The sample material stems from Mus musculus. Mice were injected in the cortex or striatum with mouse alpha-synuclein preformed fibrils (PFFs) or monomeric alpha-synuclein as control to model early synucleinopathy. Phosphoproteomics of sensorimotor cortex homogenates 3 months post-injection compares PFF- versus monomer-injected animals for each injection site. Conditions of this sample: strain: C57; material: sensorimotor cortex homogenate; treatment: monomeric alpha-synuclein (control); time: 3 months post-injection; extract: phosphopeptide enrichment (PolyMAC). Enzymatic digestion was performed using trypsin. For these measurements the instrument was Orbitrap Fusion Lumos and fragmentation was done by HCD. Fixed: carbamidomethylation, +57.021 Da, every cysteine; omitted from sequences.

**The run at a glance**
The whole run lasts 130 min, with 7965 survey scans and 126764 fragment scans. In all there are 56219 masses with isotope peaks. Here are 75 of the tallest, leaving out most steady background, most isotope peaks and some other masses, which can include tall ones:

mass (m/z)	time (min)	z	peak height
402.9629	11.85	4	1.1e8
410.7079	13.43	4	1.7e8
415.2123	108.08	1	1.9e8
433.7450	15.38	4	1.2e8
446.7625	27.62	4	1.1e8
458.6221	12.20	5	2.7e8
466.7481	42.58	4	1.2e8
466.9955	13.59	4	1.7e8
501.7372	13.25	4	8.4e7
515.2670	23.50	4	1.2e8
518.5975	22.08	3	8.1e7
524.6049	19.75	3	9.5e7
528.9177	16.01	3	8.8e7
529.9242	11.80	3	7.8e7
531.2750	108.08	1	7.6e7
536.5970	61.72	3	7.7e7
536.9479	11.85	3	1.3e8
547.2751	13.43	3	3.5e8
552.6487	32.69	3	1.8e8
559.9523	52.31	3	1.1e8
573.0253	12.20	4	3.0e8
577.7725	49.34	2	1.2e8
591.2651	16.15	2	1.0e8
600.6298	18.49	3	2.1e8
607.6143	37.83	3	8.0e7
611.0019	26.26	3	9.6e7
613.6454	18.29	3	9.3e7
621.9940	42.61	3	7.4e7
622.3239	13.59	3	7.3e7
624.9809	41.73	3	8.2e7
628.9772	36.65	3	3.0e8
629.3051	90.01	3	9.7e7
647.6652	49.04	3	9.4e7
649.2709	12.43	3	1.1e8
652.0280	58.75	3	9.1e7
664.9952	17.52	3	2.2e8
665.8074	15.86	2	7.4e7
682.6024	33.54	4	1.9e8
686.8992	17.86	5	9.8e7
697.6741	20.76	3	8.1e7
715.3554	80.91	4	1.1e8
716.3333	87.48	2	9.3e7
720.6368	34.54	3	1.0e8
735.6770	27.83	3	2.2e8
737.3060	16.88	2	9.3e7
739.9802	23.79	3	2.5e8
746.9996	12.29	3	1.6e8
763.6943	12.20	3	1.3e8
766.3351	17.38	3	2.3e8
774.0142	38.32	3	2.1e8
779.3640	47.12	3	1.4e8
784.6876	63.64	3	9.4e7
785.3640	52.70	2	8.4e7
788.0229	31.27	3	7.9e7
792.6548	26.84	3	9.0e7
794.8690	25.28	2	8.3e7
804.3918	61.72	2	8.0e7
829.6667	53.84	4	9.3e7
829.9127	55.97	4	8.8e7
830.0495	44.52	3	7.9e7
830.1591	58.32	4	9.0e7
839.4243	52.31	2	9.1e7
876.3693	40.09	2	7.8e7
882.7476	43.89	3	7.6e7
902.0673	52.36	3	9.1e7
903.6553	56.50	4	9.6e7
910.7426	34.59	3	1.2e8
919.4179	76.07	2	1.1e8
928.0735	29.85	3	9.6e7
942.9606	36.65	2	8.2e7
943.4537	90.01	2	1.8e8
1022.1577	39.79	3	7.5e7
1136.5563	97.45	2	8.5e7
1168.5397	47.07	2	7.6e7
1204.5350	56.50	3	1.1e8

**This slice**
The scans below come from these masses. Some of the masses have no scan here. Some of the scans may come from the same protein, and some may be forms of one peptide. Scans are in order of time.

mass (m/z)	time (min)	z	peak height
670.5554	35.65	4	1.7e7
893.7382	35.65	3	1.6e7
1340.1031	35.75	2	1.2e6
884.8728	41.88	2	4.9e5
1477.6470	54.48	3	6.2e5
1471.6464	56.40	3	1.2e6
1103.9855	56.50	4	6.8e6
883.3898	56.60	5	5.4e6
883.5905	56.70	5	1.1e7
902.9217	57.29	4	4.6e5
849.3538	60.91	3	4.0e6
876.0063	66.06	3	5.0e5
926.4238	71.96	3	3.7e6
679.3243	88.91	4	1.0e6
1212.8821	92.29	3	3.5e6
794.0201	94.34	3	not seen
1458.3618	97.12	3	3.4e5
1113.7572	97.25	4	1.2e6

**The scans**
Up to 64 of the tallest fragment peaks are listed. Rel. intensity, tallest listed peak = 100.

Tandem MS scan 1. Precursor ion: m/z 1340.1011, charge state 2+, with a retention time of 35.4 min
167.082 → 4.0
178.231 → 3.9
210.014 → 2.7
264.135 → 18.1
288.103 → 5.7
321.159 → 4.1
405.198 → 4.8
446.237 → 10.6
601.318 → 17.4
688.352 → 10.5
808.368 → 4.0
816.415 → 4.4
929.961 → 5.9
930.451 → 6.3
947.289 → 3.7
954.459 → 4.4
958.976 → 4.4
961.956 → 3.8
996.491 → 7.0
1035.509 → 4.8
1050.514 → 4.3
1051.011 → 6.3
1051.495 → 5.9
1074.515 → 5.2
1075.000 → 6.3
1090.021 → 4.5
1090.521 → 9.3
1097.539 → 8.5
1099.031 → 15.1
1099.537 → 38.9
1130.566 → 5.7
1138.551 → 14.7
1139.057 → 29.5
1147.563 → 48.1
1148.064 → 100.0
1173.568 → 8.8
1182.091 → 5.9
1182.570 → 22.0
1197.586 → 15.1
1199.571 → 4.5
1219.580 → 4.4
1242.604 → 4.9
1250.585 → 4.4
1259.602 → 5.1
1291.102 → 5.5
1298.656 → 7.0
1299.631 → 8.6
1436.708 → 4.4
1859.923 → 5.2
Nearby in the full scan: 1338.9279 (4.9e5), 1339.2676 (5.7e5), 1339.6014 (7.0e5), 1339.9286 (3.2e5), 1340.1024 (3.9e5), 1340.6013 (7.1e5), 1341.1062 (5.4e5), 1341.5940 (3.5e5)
Proposed peptide: M(ox)AS(ph)PPPSGPPSAAHTPFHQSPVEEK
P(correct): 0.90
Other contenders: none
From: Microtubule-associated protein 1A (Map1a, Q9QYR6)
Ion assignments: b3-98 288.10; y3 405.20; y5 601.32; y6 688.35; y7 816.42; y17^2+ 929.96; y20^2+ 1050.51; y20^2+ isotope 1051.01; y21-18^2+ 1090.02; y21-17^2+ 1090.52; y21^2+ 1099.03; y21^2+ isotope 1099.54; y22-18^2+ 1138.55; y22-17^2+ 1139.06; y22^2+ 1147.56; y22^2+ isotope 1148.06; y23-98^2+ 1182.09; y10 1197.59; precursor-98^2+ 1291.10; y11 1298.66

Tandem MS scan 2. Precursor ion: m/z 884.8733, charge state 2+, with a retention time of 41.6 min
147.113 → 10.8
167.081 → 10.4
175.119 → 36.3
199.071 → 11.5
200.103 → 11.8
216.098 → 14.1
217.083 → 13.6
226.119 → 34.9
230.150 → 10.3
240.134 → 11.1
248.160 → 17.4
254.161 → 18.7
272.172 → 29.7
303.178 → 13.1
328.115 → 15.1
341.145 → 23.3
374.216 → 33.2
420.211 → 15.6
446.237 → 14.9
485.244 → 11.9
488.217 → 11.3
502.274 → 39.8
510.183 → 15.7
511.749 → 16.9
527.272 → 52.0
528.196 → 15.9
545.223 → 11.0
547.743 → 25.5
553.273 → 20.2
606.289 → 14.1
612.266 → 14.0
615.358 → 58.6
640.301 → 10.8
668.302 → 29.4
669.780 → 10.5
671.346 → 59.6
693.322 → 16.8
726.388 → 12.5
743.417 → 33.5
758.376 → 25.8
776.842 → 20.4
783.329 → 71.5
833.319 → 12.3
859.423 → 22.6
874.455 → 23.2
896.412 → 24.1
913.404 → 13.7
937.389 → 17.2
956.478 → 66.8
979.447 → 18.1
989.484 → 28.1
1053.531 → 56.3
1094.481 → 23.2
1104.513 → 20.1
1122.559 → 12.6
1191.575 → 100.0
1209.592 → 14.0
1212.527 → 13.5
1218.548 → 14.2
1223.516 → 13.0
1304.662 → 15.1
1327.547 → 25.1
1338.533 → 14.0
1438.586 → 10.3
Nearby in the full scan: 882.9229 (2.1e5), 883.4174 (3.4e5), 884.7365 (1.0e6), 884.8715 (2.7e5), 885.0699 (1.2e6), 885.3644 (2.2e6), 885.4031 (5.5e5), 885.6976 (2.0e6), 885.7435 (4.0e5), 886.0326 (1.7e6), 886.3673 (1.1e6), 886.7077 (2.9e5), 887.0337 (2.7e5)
Proposed peptide: SEPQDFQEDSWGDTK
P(correct): 0.90
Other contenders: none
From: Microtubule-associated protein 1A (Map1a, Q9QYR6)
Ion assignments: y1 147.11; b2-18 199.07; b2 217.08; y2-18 230.15; y2 248.16; y4 420.21; y5 606.29; y6 693.32; y13^2+ 776.84; y8 937.39; y10 1212.53; y11 1327.55; y12-17 1438.59

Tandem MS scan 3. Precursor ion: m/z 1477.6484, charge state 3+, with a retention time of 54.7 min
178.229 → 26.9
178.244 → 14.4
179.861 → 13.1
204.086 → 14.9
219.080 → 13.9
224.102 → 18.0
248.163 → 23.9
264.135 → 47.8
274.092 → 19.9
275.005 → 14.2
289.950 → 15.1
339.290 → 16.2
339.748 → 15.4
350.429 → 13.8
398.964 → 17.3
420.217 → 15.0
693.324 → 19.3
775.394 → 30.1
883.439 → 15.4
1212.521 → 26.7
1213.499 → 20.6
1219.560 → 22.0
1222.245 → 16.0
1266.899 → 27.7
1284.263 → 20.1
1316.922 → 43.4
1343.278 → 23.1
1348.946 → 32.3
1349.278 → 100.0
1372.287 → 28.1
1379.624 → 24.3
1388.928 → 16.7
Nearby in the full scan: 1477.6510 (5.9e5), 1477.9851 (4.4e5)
Proposed peptide: M(ox)ASPPPSGPPSAAHTPFHQS(ph)PVEEKSEPQDFQEDSWGDTK selected as M+2
P(correct): 0.15
Other contenders: M(ox)AS(ph)PPPSGPPSAAHTPFHQSPVEEKSEPQDFQEDSWGDTK selected as M+2, probability 0.10; M(ox)ASPPPSGPPSAAHT(ph)PFHQSPVEEKSEPQDFQEDSWGDTK selected as M+2, probability 0.10; M(ox)ASPPPSGPPSAAHTPFHQSPVEEKS(ph)EPQDFQEDSWGDTK selected as M+2, probability 0.10
From: Microtubule-associated protein 1A (Map1a, Q9QYR6), if the peptide is right
Ion assignments, taking the likeliest candidate: b2 219.08; y2 248.16; y4 420.22; y6 693.32; y10 1212.52

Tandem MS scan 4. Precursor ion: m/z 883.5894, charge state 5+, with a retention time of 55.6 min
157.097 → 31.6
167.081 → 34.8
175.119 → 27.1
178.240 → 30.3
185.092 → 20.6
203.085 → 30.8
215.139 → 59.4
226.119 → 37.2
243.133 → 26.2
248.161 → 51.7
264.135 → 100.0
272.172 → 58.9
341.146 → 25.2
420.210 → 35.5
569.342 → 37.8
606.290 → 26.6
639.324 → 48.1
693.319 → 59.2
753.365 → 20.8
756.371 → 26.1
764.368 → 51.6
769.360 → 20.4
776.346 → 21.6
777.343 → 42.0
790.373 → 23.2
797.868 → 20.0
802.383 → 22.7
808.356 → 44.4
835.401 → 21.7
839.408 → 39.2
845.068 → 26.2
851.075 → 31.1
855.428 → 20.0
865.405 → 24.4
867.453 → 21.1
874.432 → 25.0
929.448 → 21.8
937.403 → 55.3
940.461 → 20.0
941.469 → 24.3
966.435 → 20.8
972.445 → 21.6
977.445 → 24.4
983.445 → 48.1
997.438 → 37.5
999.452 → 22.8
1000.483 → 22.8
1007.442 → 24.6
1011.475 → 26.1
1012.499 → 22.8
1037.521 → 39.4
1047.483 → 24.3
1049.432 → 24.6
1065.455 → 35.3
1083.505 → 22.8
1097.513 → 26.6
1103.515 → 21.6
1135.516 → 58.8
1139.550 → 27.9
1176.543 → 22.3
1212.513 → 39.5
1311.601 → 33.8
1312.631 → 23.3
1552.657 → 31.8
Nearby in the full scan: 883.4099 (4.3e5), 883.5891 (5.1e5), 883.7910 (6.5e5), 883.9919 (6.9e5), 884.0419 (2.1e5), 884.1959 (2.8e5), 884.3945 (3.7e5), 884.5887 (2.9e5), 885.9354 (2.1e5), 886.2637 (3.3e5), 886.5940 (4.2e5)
Proposed peptide: MASPPPSGPPSAAHTPFHQS(ph)PVEEKSEPQDFQEDSWGDTK selected as M+1
P(correct): 0.40
Other contenders: MASPPPSGPPSAAHT(ph)PFHQSPVEEKSEPQDFQEDSWGDTK selected as M+1, probability 0.20; MAS(ph)PPPSGPPSAAHTPFHQSPVEEKSEPQDFQEDSWGDTK selected as M+1, probability 0.10; MASPPPS(ph)GPPSAAHTPFHQSPVEEKSEPQDFQEDSWGDTK selected as M+1, probability 0.05
From: Microtubule-associated protein 1A (Map1a, Q9QYR6), if the peptide is right
Ion assignments, taking the likeliest candidate: b2 203.09; y2 248.16; y4 420.21; y5 606.29; y6 693.32; y7 808.36; y8 937.40; y9 1065.46; y10 1212.51; y13 1552.66

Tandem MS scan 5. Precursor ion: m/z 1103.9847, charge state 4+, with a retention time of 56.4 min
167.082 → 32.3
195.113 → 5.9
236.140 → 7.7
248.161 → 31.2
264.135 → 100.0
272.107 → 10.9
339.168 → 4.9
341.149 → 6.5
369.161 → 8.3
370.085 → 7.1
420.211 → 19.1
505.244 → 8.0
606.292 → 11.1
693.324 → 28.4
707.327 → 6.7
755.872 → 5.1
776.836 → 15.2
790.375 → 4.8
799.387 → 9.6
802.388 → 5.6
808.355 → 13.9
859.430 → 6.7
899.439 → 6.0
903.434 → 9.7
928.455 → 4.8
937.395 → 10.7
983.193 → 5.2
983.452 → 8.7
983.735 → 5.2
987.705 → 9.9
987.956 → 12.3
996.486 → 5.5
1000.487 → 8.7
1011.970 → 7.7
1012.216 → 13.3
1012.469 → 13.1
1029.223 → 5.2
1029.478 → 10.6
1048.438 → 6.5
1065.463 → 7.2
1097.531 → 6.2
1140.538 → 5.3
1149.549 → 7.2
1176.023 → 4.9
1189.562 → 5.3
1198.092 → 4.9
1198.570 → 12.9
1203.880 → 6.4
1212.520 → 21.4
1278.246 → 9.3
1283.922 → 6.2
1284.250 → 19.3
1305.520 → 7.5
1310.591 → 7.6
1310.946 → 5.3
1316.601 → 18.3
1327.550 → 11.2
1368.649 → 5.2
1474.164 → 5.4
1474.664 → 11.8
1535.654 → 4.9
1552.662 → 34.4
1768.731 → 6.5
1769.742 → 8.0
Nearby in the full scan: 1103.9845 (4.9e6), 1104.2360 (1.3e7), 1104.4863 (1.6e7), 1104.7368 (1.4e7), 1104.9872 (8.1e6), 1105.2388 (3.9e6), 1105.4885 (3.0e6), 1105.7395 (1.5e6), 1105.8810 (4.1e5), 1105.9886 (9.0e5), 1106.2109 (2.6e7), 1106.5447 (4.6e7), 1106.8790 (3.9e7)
Compared with scan 2, the neutral mass is about 2644.18 Da heavier. Shared peaks include that scan's y2, y4, y5, y6, y8, y10, y11 and y13^2+.
Proposed peptide: MAS(ph)PPPSGPPSAAHTPFHQSPVEEKSEPQDFQEDSWGDTK
P(correct): 0.85
Other contenders: none
From: Microtubule-associated protein 1A (Map1a, Q9QYR6)
Ion assignments: y2 248.16; b3-98 272.11; internal PPSG 339.17; internal PQD 341.15; b4-98 369.16; b3 370.09; y4 420.21; y5 606.29; y6 693.32; b8-98 707.33; y13^2+ 776.84; y7 808.36; y8 937.40; b29^3+ 1029.48; y9-17 1048.44; y9 1065.46; y20^2+ 1176.02; y10 1212.52; y35^3+ 1283.92; y35^3+ isotope 1284.25; y11 1327.55; b15-98 1368.65; y25^2+ 1474.16; y25^2+ isotope 1474.66; y13 1552.66; y15 1768.73; y15 isotope 1769.74

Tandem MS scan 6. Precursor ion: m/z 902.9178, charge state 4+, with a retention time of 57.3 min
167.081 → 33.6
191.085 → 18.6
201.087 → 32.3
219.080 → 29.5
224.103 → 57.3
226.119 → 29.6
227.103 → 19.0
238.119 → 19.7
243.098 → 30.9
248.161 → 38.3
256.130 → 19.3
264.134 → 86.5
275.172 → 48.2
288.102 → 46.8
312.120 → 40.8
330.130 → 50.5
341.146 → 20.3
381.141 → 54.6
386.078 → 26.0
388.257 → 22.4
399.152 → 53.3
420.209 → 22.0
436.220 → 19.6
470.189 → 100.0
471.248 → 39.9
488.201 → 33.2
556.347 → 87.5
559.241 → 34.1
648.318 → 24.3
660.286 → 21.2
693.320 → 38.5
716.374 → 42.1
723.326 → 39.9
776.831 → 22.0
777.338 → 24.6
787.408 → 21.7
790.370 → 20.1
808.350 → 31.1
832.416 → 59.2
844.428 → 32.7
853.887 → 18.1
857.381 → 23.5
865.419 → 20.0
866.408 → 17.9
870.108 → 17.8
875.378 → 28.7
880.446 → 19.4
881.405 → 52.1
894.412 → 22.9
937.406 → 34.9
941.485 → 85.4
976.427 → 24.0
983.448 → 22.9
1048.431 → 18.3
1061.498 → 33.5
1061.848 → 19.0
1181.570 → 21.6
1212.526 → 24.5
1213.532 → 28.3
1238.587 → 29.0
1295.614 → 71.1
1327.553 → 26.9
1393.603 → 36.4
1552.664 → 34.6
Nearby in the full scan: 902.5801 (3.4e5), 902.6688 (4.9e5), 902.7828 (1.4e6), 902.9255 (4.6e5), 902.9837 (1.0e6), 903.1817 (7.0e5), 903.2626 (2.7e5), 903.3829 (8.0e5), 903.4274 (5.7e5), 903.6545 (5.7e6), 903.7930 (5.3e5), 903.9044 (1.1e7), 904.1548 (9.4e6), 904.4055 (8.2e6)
Compared with scan 2, this peptide measures about 1839.91 Da heavier. Recurring here: scan 2's y2, y4, y6, y8, y10, y11 and y13^2+.
Proposed peptide: PPSAAHTPFHQSPVEEKSEPQDFQEDSWGDTK
P(correct): 0.90
Other contenders: none
From: Microtubule-associated protein 1A (Map1a, Q9QYR6)
Ion assignments: y2 248.16; b3-18 264.13; y4 420.21; y6 693.32; y13^2+ 776.83; y13^2+ isotope 777.34; y7 808.35; y8 937.41; y9-17 1048.43; y10 1212.53; y10 isotope 1213.53; y11 1327.55; y13 1552.66

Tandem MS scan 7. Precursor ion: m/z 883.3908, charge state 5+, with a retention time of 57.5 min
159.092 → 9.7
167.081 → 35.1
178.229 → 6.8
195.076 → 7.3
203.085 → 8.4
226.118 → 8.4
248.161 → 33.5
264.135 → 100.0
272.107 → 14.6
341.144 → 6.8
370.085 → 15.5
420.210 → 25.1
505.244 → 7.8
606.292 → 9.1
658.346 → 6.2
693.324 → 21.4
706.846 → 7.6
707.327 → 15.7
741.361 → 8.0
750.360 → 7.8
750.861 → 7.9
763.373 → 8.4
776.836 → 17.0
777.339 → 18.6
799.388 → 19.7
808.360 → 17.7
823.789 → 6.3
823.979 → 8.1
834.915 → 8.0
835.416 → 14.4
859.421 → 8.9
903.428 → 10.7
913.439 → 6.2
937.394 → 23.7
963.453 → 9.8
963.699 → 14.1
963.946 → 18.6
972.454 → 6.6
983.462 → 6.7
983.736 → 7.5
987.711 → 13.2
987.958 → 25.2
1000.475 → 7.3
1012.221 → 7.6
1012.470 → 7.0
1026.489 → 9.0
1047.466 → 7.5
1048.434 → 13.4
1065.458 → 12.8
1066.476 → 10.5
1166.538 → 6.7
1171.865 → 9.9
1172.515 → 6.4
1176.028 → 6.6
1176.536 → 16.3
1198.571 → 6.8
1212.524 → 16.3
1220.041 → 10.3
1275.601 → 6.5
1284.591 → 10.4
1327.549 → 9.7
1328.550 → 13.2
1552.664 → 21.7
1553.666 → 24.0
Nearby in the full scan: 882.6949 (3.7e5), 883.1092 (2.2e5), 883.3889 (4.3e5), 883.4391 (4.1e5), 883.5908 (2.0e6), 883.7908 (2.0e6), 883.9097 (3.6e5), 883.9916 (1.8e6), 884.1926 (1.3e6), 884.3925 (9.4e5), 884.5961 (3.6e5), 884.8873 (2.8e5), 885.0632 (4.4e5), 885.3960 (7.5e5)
Same neutral mass as scan 5, at another charge. Recurring here: that scan's y7, y8, y9, y10, y11, y13, y13^2+ and y20^2+.
Proposed peptide: MAS(ph)PPPSGPPSAAHTPFHQSPVEEKSEPQDFQEDSWGDTK
P(correct): 0.75
Other contenders: MASPPPSGPPSAAHTPFHQS(ph)PVEEKSEPQDFQEDSWGDTK, probability 0.05
From: Microtubule-associated protein 1A (Map1a, Q9QYR6)
Ion assignments, taking the likeliest candidate: immonium W 159.09; b2 203.09; y2 248.16; b3-98 272.11; internal PQD 341.14; b3 370.09; y4 420.21; y5 606.29; y6 693.32; b8-98 707.33; y13^2+ 776.84; y13^2+ isotope 777.34; y7 808.36; y8 937.39; y9-17 1048.43; y9 1065.46; y20^2+ 1176.03; y20^2+ isotope 1176.54; y10 1212.52; y11 1327.55; y11 isotope 1328.55; y13 1552.66; y13 isotope 1553.67

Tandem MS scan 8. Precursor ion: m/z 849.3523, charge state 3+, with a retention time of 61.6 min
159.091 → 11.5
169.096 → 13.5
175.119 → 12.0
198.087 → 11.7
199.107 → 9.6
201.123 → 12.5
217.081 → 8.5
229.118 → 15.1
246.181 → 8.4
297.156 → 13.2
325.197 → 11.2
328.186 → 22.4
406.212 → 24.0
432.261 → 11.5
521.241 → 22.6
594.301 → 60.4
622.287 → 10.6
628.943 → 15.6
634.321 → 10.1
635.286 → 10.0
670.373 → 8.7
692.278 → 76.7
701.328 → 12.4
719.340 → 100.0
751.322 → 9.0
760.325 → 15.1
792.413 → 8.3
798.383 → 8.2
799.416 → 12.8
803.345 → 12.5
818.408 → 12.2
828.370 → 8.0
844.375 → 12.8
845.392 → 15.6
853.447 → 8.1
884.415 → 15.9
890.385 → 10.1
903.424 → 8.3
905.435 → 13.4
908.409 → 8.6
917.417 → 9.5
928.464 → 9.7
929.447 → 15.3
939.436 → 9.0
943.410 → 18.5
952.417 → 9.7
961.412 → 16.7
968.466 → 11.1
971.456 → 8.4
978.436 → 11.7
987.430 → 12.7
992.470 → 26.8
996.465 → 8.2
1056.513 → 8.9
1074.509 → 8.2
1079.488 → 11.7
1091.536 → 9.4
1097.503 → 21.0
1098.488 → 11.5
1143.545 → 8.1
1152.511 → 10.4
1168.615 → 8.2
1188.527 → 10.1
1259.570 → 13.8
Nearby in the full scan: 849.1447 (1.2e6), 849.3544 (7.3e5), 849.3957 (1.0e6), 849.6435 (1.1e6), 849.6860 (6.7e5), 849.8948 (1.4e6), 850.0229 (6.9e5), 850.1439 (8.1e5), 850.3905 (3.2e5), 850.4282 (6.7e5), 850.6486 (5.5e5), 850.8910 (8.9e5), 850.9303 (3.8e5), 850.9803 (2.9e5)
Proposed peptide: KVAELEEEQS(ph)QGS(ph)SSYSDWVK
P(correct): 0.75
Other contenders: KVAELEEEQSQGS(ph)S(ph)SYSDWVK, probability 0.05; KVAELEEEQS(ph)QGSS(ph)SYSDWVK, probability 0.05
From: Microtubule-associated protein 1A (Map1a, Q9QYR6)
Ion assignments, taking the likeliest candidate: immonium W 159.09; y2 246.18; y3 432.26; y5 634.32; b6 670.37; b7 799.42; y7 884.42; b8 928.46; y8 971.46; b9 1056.51; y10-98 1097.50

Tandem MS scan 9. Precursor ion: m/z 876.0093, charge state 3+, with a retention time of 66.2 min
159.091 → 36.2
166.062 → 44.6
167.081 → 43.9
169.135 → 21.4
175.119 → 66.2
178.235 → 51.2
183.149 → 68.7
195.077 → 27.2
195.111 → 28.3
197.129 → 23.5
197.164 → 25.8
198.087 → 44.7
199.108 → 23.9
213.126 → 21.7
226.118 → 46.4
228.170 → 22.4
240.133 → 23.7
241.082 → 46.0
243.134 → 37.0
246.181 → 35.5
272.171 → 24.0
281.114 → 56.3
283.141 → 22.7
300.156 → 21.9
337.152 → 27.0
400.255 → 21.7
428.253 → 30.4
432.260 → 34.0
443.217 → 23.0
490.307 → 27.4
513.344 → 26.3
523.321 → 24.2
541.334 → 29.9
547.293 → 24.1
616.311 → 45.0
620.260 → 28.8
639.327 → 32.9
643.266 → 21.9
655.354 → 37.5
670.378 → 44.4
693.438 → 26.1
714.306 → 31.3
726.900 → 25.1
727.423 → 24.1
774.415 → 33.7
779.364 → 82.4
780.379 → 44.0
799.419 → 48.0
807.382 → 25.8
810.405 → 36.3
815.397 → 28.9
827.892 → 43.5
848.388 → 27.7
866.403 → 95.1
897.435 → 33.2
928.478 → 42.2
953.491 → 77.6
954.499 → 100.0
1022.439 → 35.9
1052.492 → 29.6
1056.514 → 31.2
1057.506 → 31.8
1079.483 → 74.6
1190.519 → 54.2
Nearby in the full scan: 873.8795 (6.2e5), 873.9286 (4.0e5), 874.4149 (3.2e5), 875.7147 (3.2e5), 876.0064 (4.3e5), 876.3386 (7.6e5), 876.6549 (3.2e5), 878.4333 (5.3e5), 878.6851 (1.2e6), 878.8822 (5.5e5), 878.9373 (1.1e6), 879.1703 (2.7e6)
Proposed peptide: KVAELEEEQS(ph)QGS(ph)SSYS(ph)DWVK
P(correct): 0.50
Other contenders: KVAELEEEQS(ph)QGSS(ph)SYS(ph)DWVK, probability 0.30; KVAELEEEQSQGS(ph)S(ph)SYS(ph)DWVK, probability 0.15
From: Microtubule-associated protein 1A (Map1a, Q9QYR6)
Ion assignments, taking the likeliest candidate: immonium W 159.09; b2 228.17; y2 246.18; internal VAE 300.16; a4 400.26; b4 428.25; y3 432.26; b5-18 523.32; b5 541.33; y4 547.29; y5-98 616.31; b6 670.38; y6-98 779.36; b7 799.42; y7-98 866.40; b9 1056.51

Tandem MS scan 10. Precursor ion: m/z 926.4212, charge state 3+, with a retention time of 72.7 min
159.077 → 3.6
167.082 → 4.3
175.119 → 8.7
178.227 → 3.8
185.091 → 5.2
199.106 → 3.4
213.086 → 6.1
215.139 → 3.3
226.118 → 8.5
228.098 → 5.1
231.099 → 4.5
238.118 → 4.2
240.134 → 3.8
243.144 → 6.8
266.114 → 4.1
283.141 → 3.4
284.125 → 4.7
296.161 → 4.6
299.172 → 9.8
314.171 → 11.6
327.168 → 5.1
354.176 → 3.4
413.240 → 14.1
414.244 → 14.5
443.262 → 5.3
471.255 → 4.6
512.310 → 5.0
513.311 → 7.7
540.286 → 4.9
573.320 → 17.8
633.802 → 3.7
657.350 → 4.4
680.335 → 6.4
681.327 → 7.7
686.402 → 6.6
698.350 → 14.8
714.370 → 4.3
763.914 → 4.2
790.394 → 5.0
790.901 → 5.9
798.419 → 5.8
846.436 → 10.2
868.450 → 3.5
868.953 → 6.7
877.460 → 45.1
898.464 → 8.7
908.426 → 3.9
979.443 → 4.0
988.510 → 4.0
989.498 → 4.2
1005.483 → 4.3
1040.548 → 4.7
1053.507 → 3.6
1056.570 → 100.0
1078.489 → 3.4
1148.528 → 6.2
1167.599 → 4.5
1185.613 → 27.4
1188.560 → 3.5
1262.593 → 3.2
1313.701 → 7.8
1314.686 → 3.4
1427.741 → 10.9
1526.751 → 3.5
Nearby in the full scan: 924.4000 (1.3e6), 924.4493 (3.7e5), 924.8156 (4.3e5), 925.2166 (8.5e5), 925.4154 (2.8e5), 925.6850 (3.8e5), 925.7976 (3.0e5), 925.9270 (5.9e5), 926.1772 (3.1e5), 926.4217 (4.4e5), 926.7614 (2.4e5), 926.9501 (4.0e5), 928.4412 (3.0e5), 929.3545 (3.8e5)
Proposed peptide: TEATQGLDYVPSAGTIS(ph)PTSSLEEDK selected as M+1
P(correct): 0.50
Other contenders: TEATQGLDYVPSAGT(ph)ISPTSSLEEDK selected as M+1, probability 0.05
From: Microtubule-associated protein 1A (Map1a, Q9QYR6), if the peptide is right
Ion assignments, taking the likeliest candidate: b2-18 213.09; b2 231.10; b3-18 284.13; y8 908.43; b9 979.44; y9 1005.48; b12 1262.59

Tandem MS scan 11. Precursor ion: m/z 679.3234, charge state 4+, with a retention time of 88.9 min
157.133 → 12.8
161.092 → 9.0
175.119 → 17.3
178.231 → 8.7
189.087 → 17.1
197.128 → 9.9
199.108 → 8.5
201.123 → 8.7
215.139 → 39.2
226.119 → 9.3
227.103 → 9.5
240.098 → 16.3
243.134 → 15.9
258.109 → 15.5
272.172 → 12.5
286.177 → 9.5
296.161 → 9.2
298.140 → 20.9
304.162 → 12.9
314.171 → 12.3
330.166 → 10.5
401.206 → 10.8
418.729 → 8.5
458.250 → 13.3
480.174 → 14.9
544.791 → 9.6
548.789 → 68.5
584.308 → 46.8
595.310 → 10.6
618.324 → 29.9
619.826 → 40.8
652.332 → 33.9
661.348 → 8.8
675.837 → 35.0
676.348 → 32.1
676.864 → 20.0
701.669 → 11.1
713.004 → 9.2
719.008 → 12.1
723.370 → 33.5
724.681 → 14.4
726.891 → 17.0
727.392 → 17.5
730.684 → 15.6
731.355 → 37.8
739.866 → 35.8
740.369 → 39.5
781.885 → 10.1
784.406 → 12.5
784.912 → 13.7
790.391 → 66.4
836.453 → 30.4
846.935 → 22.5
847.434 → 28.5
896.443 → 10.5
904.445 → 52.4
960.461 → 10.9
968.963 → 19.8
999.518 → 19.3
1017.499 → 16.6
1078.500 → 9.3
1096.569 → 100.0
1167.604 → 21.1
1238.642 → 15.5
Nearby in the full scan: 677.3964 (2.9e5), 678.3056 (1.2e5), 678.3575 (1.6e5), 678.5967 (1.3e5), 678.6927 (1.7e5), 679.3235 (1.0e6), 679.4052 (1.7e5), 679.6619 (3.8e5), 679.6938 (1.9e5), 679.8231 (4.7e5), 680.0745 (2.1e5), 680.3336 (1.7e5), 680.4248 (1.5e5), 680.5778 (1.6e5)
Proposed peptide: ELALSS(ph)PEDLTQDFEELKREER
P(correct): 0.75
Other contenders: ELALS(ph)SPEDLTQDFEELKREER, probability 0.20
From: Microtubule-associated protein 1A (Map1a, Q9QYR6)
Ion assignments, taking the likeliest candidate: y1 175.12; a2 215.14; b2 243.13; a3 286.18; b3-18 296.16; y2 304.16; b3 314.17; internal DLT 330.17; y8^2+ 544.79; y9^2+ 618.32; y10^2+ 675.84; y11-17^2+ 731.36; y11^2+ 739.87; y11^2+ isotope 740.37; y12-17^2+ 781.89; y12^2+ 790.39; y13^2+ 846.94; y13^2+ isotope 847.43; y14^2+ 904.45; y15-17^2+ 960.46; y15^2+ 968.96; y16^2+ 1017.50

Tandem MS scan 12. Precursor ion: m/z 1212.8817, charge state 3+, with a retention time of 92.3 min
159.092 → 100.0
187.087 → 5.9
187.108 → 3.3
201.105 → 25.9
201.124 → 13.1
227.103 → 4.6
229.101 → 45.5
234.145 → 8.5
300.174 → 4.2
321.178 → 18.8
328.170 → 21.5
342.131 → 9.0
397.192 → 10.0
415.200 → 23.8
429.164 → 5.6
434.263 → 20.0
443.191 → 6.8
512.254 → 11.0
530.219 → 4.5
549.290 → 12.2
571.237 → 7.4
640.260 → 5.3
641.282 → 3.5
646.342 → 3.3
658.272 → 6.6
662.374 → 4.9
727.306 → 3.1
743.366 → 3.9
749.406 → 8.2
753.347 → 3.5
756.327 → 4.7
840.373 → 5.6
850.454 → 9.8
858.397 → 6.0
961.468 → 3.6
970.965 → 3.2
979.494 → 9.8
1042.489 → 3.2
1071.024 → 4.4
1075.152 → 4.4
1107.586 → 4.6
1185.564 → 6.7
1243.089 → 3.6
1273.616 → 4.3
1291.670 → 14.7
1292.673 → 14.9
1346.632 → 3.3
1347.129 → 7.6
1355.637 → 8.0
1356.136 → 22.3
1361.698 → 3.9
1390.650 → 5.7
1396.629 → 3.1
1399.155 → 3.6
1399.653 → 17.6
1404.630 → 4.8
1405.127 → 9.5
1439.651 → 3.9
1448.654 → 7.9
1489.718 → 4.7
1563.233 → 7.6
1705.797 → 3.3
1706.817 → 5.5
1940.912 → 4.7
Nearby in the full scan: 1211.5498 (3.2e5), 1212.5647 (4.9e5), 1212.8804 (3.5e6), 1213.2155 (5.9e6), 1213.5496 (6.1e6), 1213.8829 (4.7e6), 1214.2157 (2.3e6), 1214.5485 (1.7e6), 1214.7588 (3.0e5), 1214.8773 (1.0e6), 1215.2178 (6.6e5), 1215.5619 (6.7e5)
Proposed peptide: DLWPMVSPEDTQSLSFSEES(ph)PSKETSLDISSK
P(correct): 0.70
Other contenders: DLWPMVSPEDTQSLSFS(ph)EESPSKETSLDISSK, probability 0.10; DLWPMVSPEDTQSLS(ph)FSEESPSKETSLDISSK, probability 0.05; DLWPMVSPEDTQS(ph)LSFSEESPSKETSLDISSK, probability 0.05
From: Microtubule-associated protein 1A (Map1a, Q9QYR6)
Ion assignments, taking the likeliest candidate: immonium W 159.09; internal VS 187.11; internal PM-28 201.11; a2 201.12; internal PE 227.10; internal PM 229.10; y2 234.15; internal LW 300.17; y3 321.18; internal PMV 328.17; internal PED 342.13; b3-18 397.19; b3 415.20; internal SPED 429.16; y4 434.26; b4 512.25; y5 549.29; internal PEDTQ 571.24; y12^2+ 646.34; internal PEDTQS 658.27; y6 662.37; y7 749.41; y8 850.45; y9 979.49; y10 1107.59; y12 1291.67; y12 isotope 1292.67; y25-98^2+ 1355.64; y25-98^2+ isotope 1356.14; y26-98^2+ 1399.16; y25^2+ 1404.63; y25^2+ isotope 1405.13

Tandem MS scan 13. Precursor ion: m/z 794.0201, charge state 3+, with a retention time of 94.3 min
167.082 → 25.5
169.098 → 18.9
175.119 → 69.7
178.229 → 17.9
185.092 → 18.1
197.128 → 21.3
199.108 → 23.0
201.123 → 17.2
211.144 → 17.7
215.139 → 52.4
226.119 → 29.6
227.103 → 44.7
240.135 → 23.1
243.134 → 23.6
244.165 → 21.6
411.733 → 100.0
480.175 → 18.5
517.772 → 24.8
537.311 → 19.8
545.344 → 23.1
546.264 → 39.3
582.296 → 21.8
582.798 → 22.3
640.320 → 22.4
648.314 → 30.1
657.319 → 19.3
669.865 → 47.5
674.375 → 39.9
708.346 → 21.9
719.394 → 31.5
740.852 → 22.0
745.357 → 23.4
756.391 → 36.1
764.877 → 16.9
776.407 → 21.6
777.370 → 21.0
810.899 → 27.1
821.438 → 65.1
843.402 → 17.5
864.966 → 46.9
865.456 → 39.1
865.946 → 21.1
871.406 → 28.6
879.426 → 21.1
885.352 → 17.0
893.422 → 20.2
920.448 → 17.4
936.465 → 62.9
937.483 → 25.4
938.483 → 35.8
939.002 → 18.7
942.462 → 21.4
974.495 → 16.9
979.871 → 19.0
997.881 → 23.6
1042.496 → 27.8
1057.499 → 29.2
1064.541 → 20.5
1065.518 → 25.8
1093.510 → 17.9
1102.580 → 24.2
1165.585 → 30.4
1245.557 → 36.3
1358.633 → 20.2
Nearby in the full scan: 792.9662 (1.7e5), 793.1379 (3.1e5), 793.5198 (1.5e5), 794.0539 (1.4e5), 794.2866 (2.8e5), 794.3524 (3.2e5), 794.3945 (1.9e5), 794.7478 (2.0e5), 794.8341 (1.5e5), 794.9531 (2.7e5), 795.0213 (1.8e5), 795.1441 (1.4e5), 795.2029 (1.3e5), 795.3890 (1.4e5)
Proposed peptide: ELALS(ph)S(ph)PEDLTQDFEELKR
P(correct): 0.90
Other contenders: none
From: Microtubule-associated protein 1A (Map1a, Q9QYR6)
Ion assignments: y1 175.12; a2 215.14; b2 243.13; y4 545.34; y5 674.38; y6 821.44; y7 936.47; y8 1064.54; y9 1165.59

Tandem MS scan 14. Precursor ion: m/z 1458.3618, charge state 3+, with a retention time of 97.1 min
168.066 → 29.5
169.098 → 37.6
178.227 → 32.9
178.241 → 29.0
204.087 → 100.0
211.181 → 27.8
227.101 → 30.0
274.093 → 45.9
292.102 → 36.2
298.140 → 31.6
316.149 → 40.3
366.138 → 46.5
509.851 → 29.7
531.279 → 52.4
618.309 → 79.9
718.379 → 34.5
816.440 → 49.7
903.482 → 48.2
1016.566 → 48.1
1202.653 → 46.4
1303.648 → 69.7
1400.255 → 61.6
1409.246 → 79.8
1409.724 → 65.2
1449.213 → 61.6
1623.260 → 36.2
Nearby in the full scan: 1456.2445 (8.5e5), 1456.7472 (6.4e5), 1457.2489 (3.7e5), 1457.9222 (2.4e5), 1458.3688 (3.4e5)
Proposed peptide: TQEPAEPQKDELLGFTDQSFS(ph)PEDAESLSVLSVVSPDTAK selected as M+1
P(correct): 0.25
Other contenders: T(ph)QEPAEPQKDELLGFTDQSFSPEDAESLSVLSVVSPDTAK selected as M+1, probability 0.20; TQEPAEPQKDELLGFTDQS(ph)FSPEDAESLSVLSVVSPDTAK selected as M+1, probability 0.05; TQEPAEPQKDELLGFTDQSFSPEDAES(ph)LSVLSVVSPDTAK selected as M+1, probability 0.05
From: Microtubule-associated protein 1A (Map1a, Q9QYR6), if the peptide is right
Ion assignments, taking the likeliest candidate: internal EPA 298.14; y5 531.28; y6 618.31; y8 816.44; y9 903.48; y10 1016.57; y12 1202.65

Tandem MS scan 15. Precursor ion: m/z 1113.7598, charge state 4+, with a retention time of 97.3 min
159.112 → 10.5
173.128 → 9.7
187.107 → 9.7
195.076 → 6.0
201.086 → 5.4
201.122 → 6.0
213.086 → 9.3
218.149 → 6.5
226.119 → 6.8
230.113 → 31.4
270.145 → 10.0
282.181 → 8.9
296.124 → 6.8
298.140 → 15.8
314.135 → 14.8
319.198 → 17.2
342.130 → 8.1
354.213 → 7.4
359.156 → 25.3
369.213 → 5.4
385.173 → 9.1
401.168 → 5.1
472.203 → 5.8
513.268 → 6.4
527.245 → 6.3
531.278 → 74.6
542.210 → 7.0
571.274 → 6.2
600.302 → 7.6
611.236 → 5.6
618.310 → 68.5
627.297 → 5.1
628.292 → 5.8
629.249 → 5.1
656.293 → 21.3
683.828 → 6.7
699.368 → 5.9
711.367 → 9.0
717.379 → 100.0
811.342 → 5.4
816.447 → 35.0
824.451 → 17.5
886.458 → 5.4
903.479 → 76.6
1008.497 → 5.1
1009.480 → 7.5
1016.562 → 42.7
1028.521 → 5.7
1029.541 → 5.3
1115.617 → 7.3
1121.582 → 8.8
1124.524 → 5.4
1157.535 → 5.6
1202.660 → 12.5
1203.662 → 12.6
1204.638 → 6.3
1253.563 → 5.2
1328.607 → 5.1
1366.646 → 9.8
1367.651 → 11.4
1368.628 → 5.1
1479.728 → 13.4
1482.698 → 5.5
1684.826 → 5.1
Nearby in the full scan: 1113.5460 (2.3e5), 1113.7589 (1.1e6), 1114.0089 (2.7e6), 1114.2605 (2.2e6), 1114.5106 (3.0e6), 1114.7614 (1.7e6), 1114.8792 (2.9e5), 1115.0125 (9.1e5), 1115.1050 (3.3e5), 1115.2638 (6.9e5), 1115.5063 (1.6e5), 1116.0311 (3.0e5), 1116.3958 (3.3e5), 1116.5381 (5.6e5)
Proposed peptide: TQEPAEPQKDELLGFTDQS(ph)FS(ph)PEDAESLSVLSVVSPDTAK
P(correct): 0.30
Other contenders: TQEPAEPQKDELLGFTDQSFS(ph)PEDAES(ph)LSVLSVVSPDTAK, probability 0.25; TQEPAEPQKDELLGFT(ph)DQSFS(ph)PEDAESLSVLSVVSPDTAK, probability 0.20; TQEPAEPQKDELLGFTDQS(ph)FSPEDAES(ph)LSVLSVVSPDTAK, probability 0.05
From: Microtubule-associated protein 1A (Map1a, Q9QYR6), if the peptide is right
Ion assignments, taking the likeliest candidate: internal SV-28 159.11; internal SV 187.11; internal AE 201.09; y2-17 201.12; b2-17 213.09; y2 218.15; internal PQ 226.12; b2 230.11; internal PDT-18 296.12; internal EPA 298.14; internal PDT 314.14; y3 319.20; b3-17 342.13; internal PQK 354.21; b3 359.16; internal PDTA 385.17; internal SPDT 401.17; y5-18 513.27; b5 527.25; y5 531.28; internal PEDAE 542.21; y6-18 600.30; y6 618.31; a6 628.29; b6 656.29; b12^2+ 683.83; y7-18 699.37; internal PQKDEL 711.37; y7 717.38; y8 816.45; y9-17 886.46; y9 903.48; y10 1016.56; b10 1124.52; y12 1202.66; y12 isotope 1203.66; b11 1253.56; b12 1366.65; b12 isotope 1367.65; b13 1479.73

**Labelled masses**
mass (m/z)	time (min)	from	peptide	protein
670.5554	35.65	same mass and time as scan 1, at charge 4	M(ox)AS(ph)PPPSGPPSAAHTPFHQSPVEEK	Map1a
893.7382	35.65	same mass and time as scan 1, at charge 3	M(ox)AS(ph)PPPSGPPSAAHTPFHQSPVEEK	Map1a
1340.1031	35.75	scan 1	M(ox)AS(ph)PPPSGPPSAAHTPFHQSPVEEK	Map1a
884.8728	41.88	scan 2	SEPQDFQEDSWGDTK	Map1a
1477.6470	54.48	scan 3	M(ox)ASPPPSGPPSAAHTPFHQS(ph)PVEEKSEPQDFQEDSWGDTK selected as M+2 (only a guess)	Map1a, if the peptide is right
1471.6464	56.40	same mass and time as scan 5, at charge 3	MAS(ph)PPPSGPPSAAHTPFHQSPVEEKSEPQDFQEDSWGDTK	Map1a
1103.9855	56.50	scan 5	MAS(ph)PPPSGPPSAAHTPFHQSPVEEKSEPQDFQEDSWGDTK	Map1a
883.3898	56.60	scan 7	MAS(ph)PPPSGPPSAAHTPFHQSPVEEKSEPQDFQEDSWGDTK (site uncertain)	Map1a
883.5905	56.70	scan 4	MASPPPSGPPSAAHTPFHQS(ph)PVEEKSEPQDFQEDSWGDTK selected as M+1 (only a guess)	Map1a, if the peptide is right
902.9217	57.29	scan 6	PPSAAHTPFHQSPVEEKSEPQDFQEDSWGDTK	Map1a
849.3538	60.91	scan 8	KVAELEEEQS(ph)QGS(ph)SSYSDWVK (site uncertain)	Map1a
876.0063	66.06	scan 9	KVAELEEEQS(ph)QGS(ph)SSYS(ph)DWVK (site uncertain)	Map1a
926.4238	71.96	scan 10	TEATQGLDYVPSAGTIS(ph)PTSSLEEDK selected as M+1 (uncertain)	Map1a, if the peptide is right
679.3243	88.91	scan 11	ELALSS(ph)PEDLTQDFEELKREER (site uncertain)	Map1a
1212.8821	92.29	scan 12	DLWPMVSPEDTQSLSFSEES(ph)PSKETSLDISSK (site uncertain)	Map1a
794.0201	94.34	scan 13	ELALS(ph)S(ph)PEDLTQDFEELKR	Map1a
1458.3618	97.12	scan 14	TQEPAEPQKDELLGFTDQSFS(ph)PEDAESLSVLSVVSPDTAK selected as M+1 (only a guess)	Map1a, if the peptide is right
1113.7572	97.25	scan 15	TQEPAEPQKDELLGFTDQS(ph)FS(ph)PEDAESLSVLSVVSPDTAK (only a guess)	Map1a, if the peptide is right

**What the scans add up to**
- Scans 1, 2, 5, 6, 7, 8, 9, 11, 12 and 13: 8 peptides of Microtubule-associated protein 1A (Map1a, Q9QYR6). These scans cover residues 105-125, 522-543, 989-1028 and 1171-1202 of its 2776 residues. Scans 3, 4, 10, 14 and 15 may belong here too.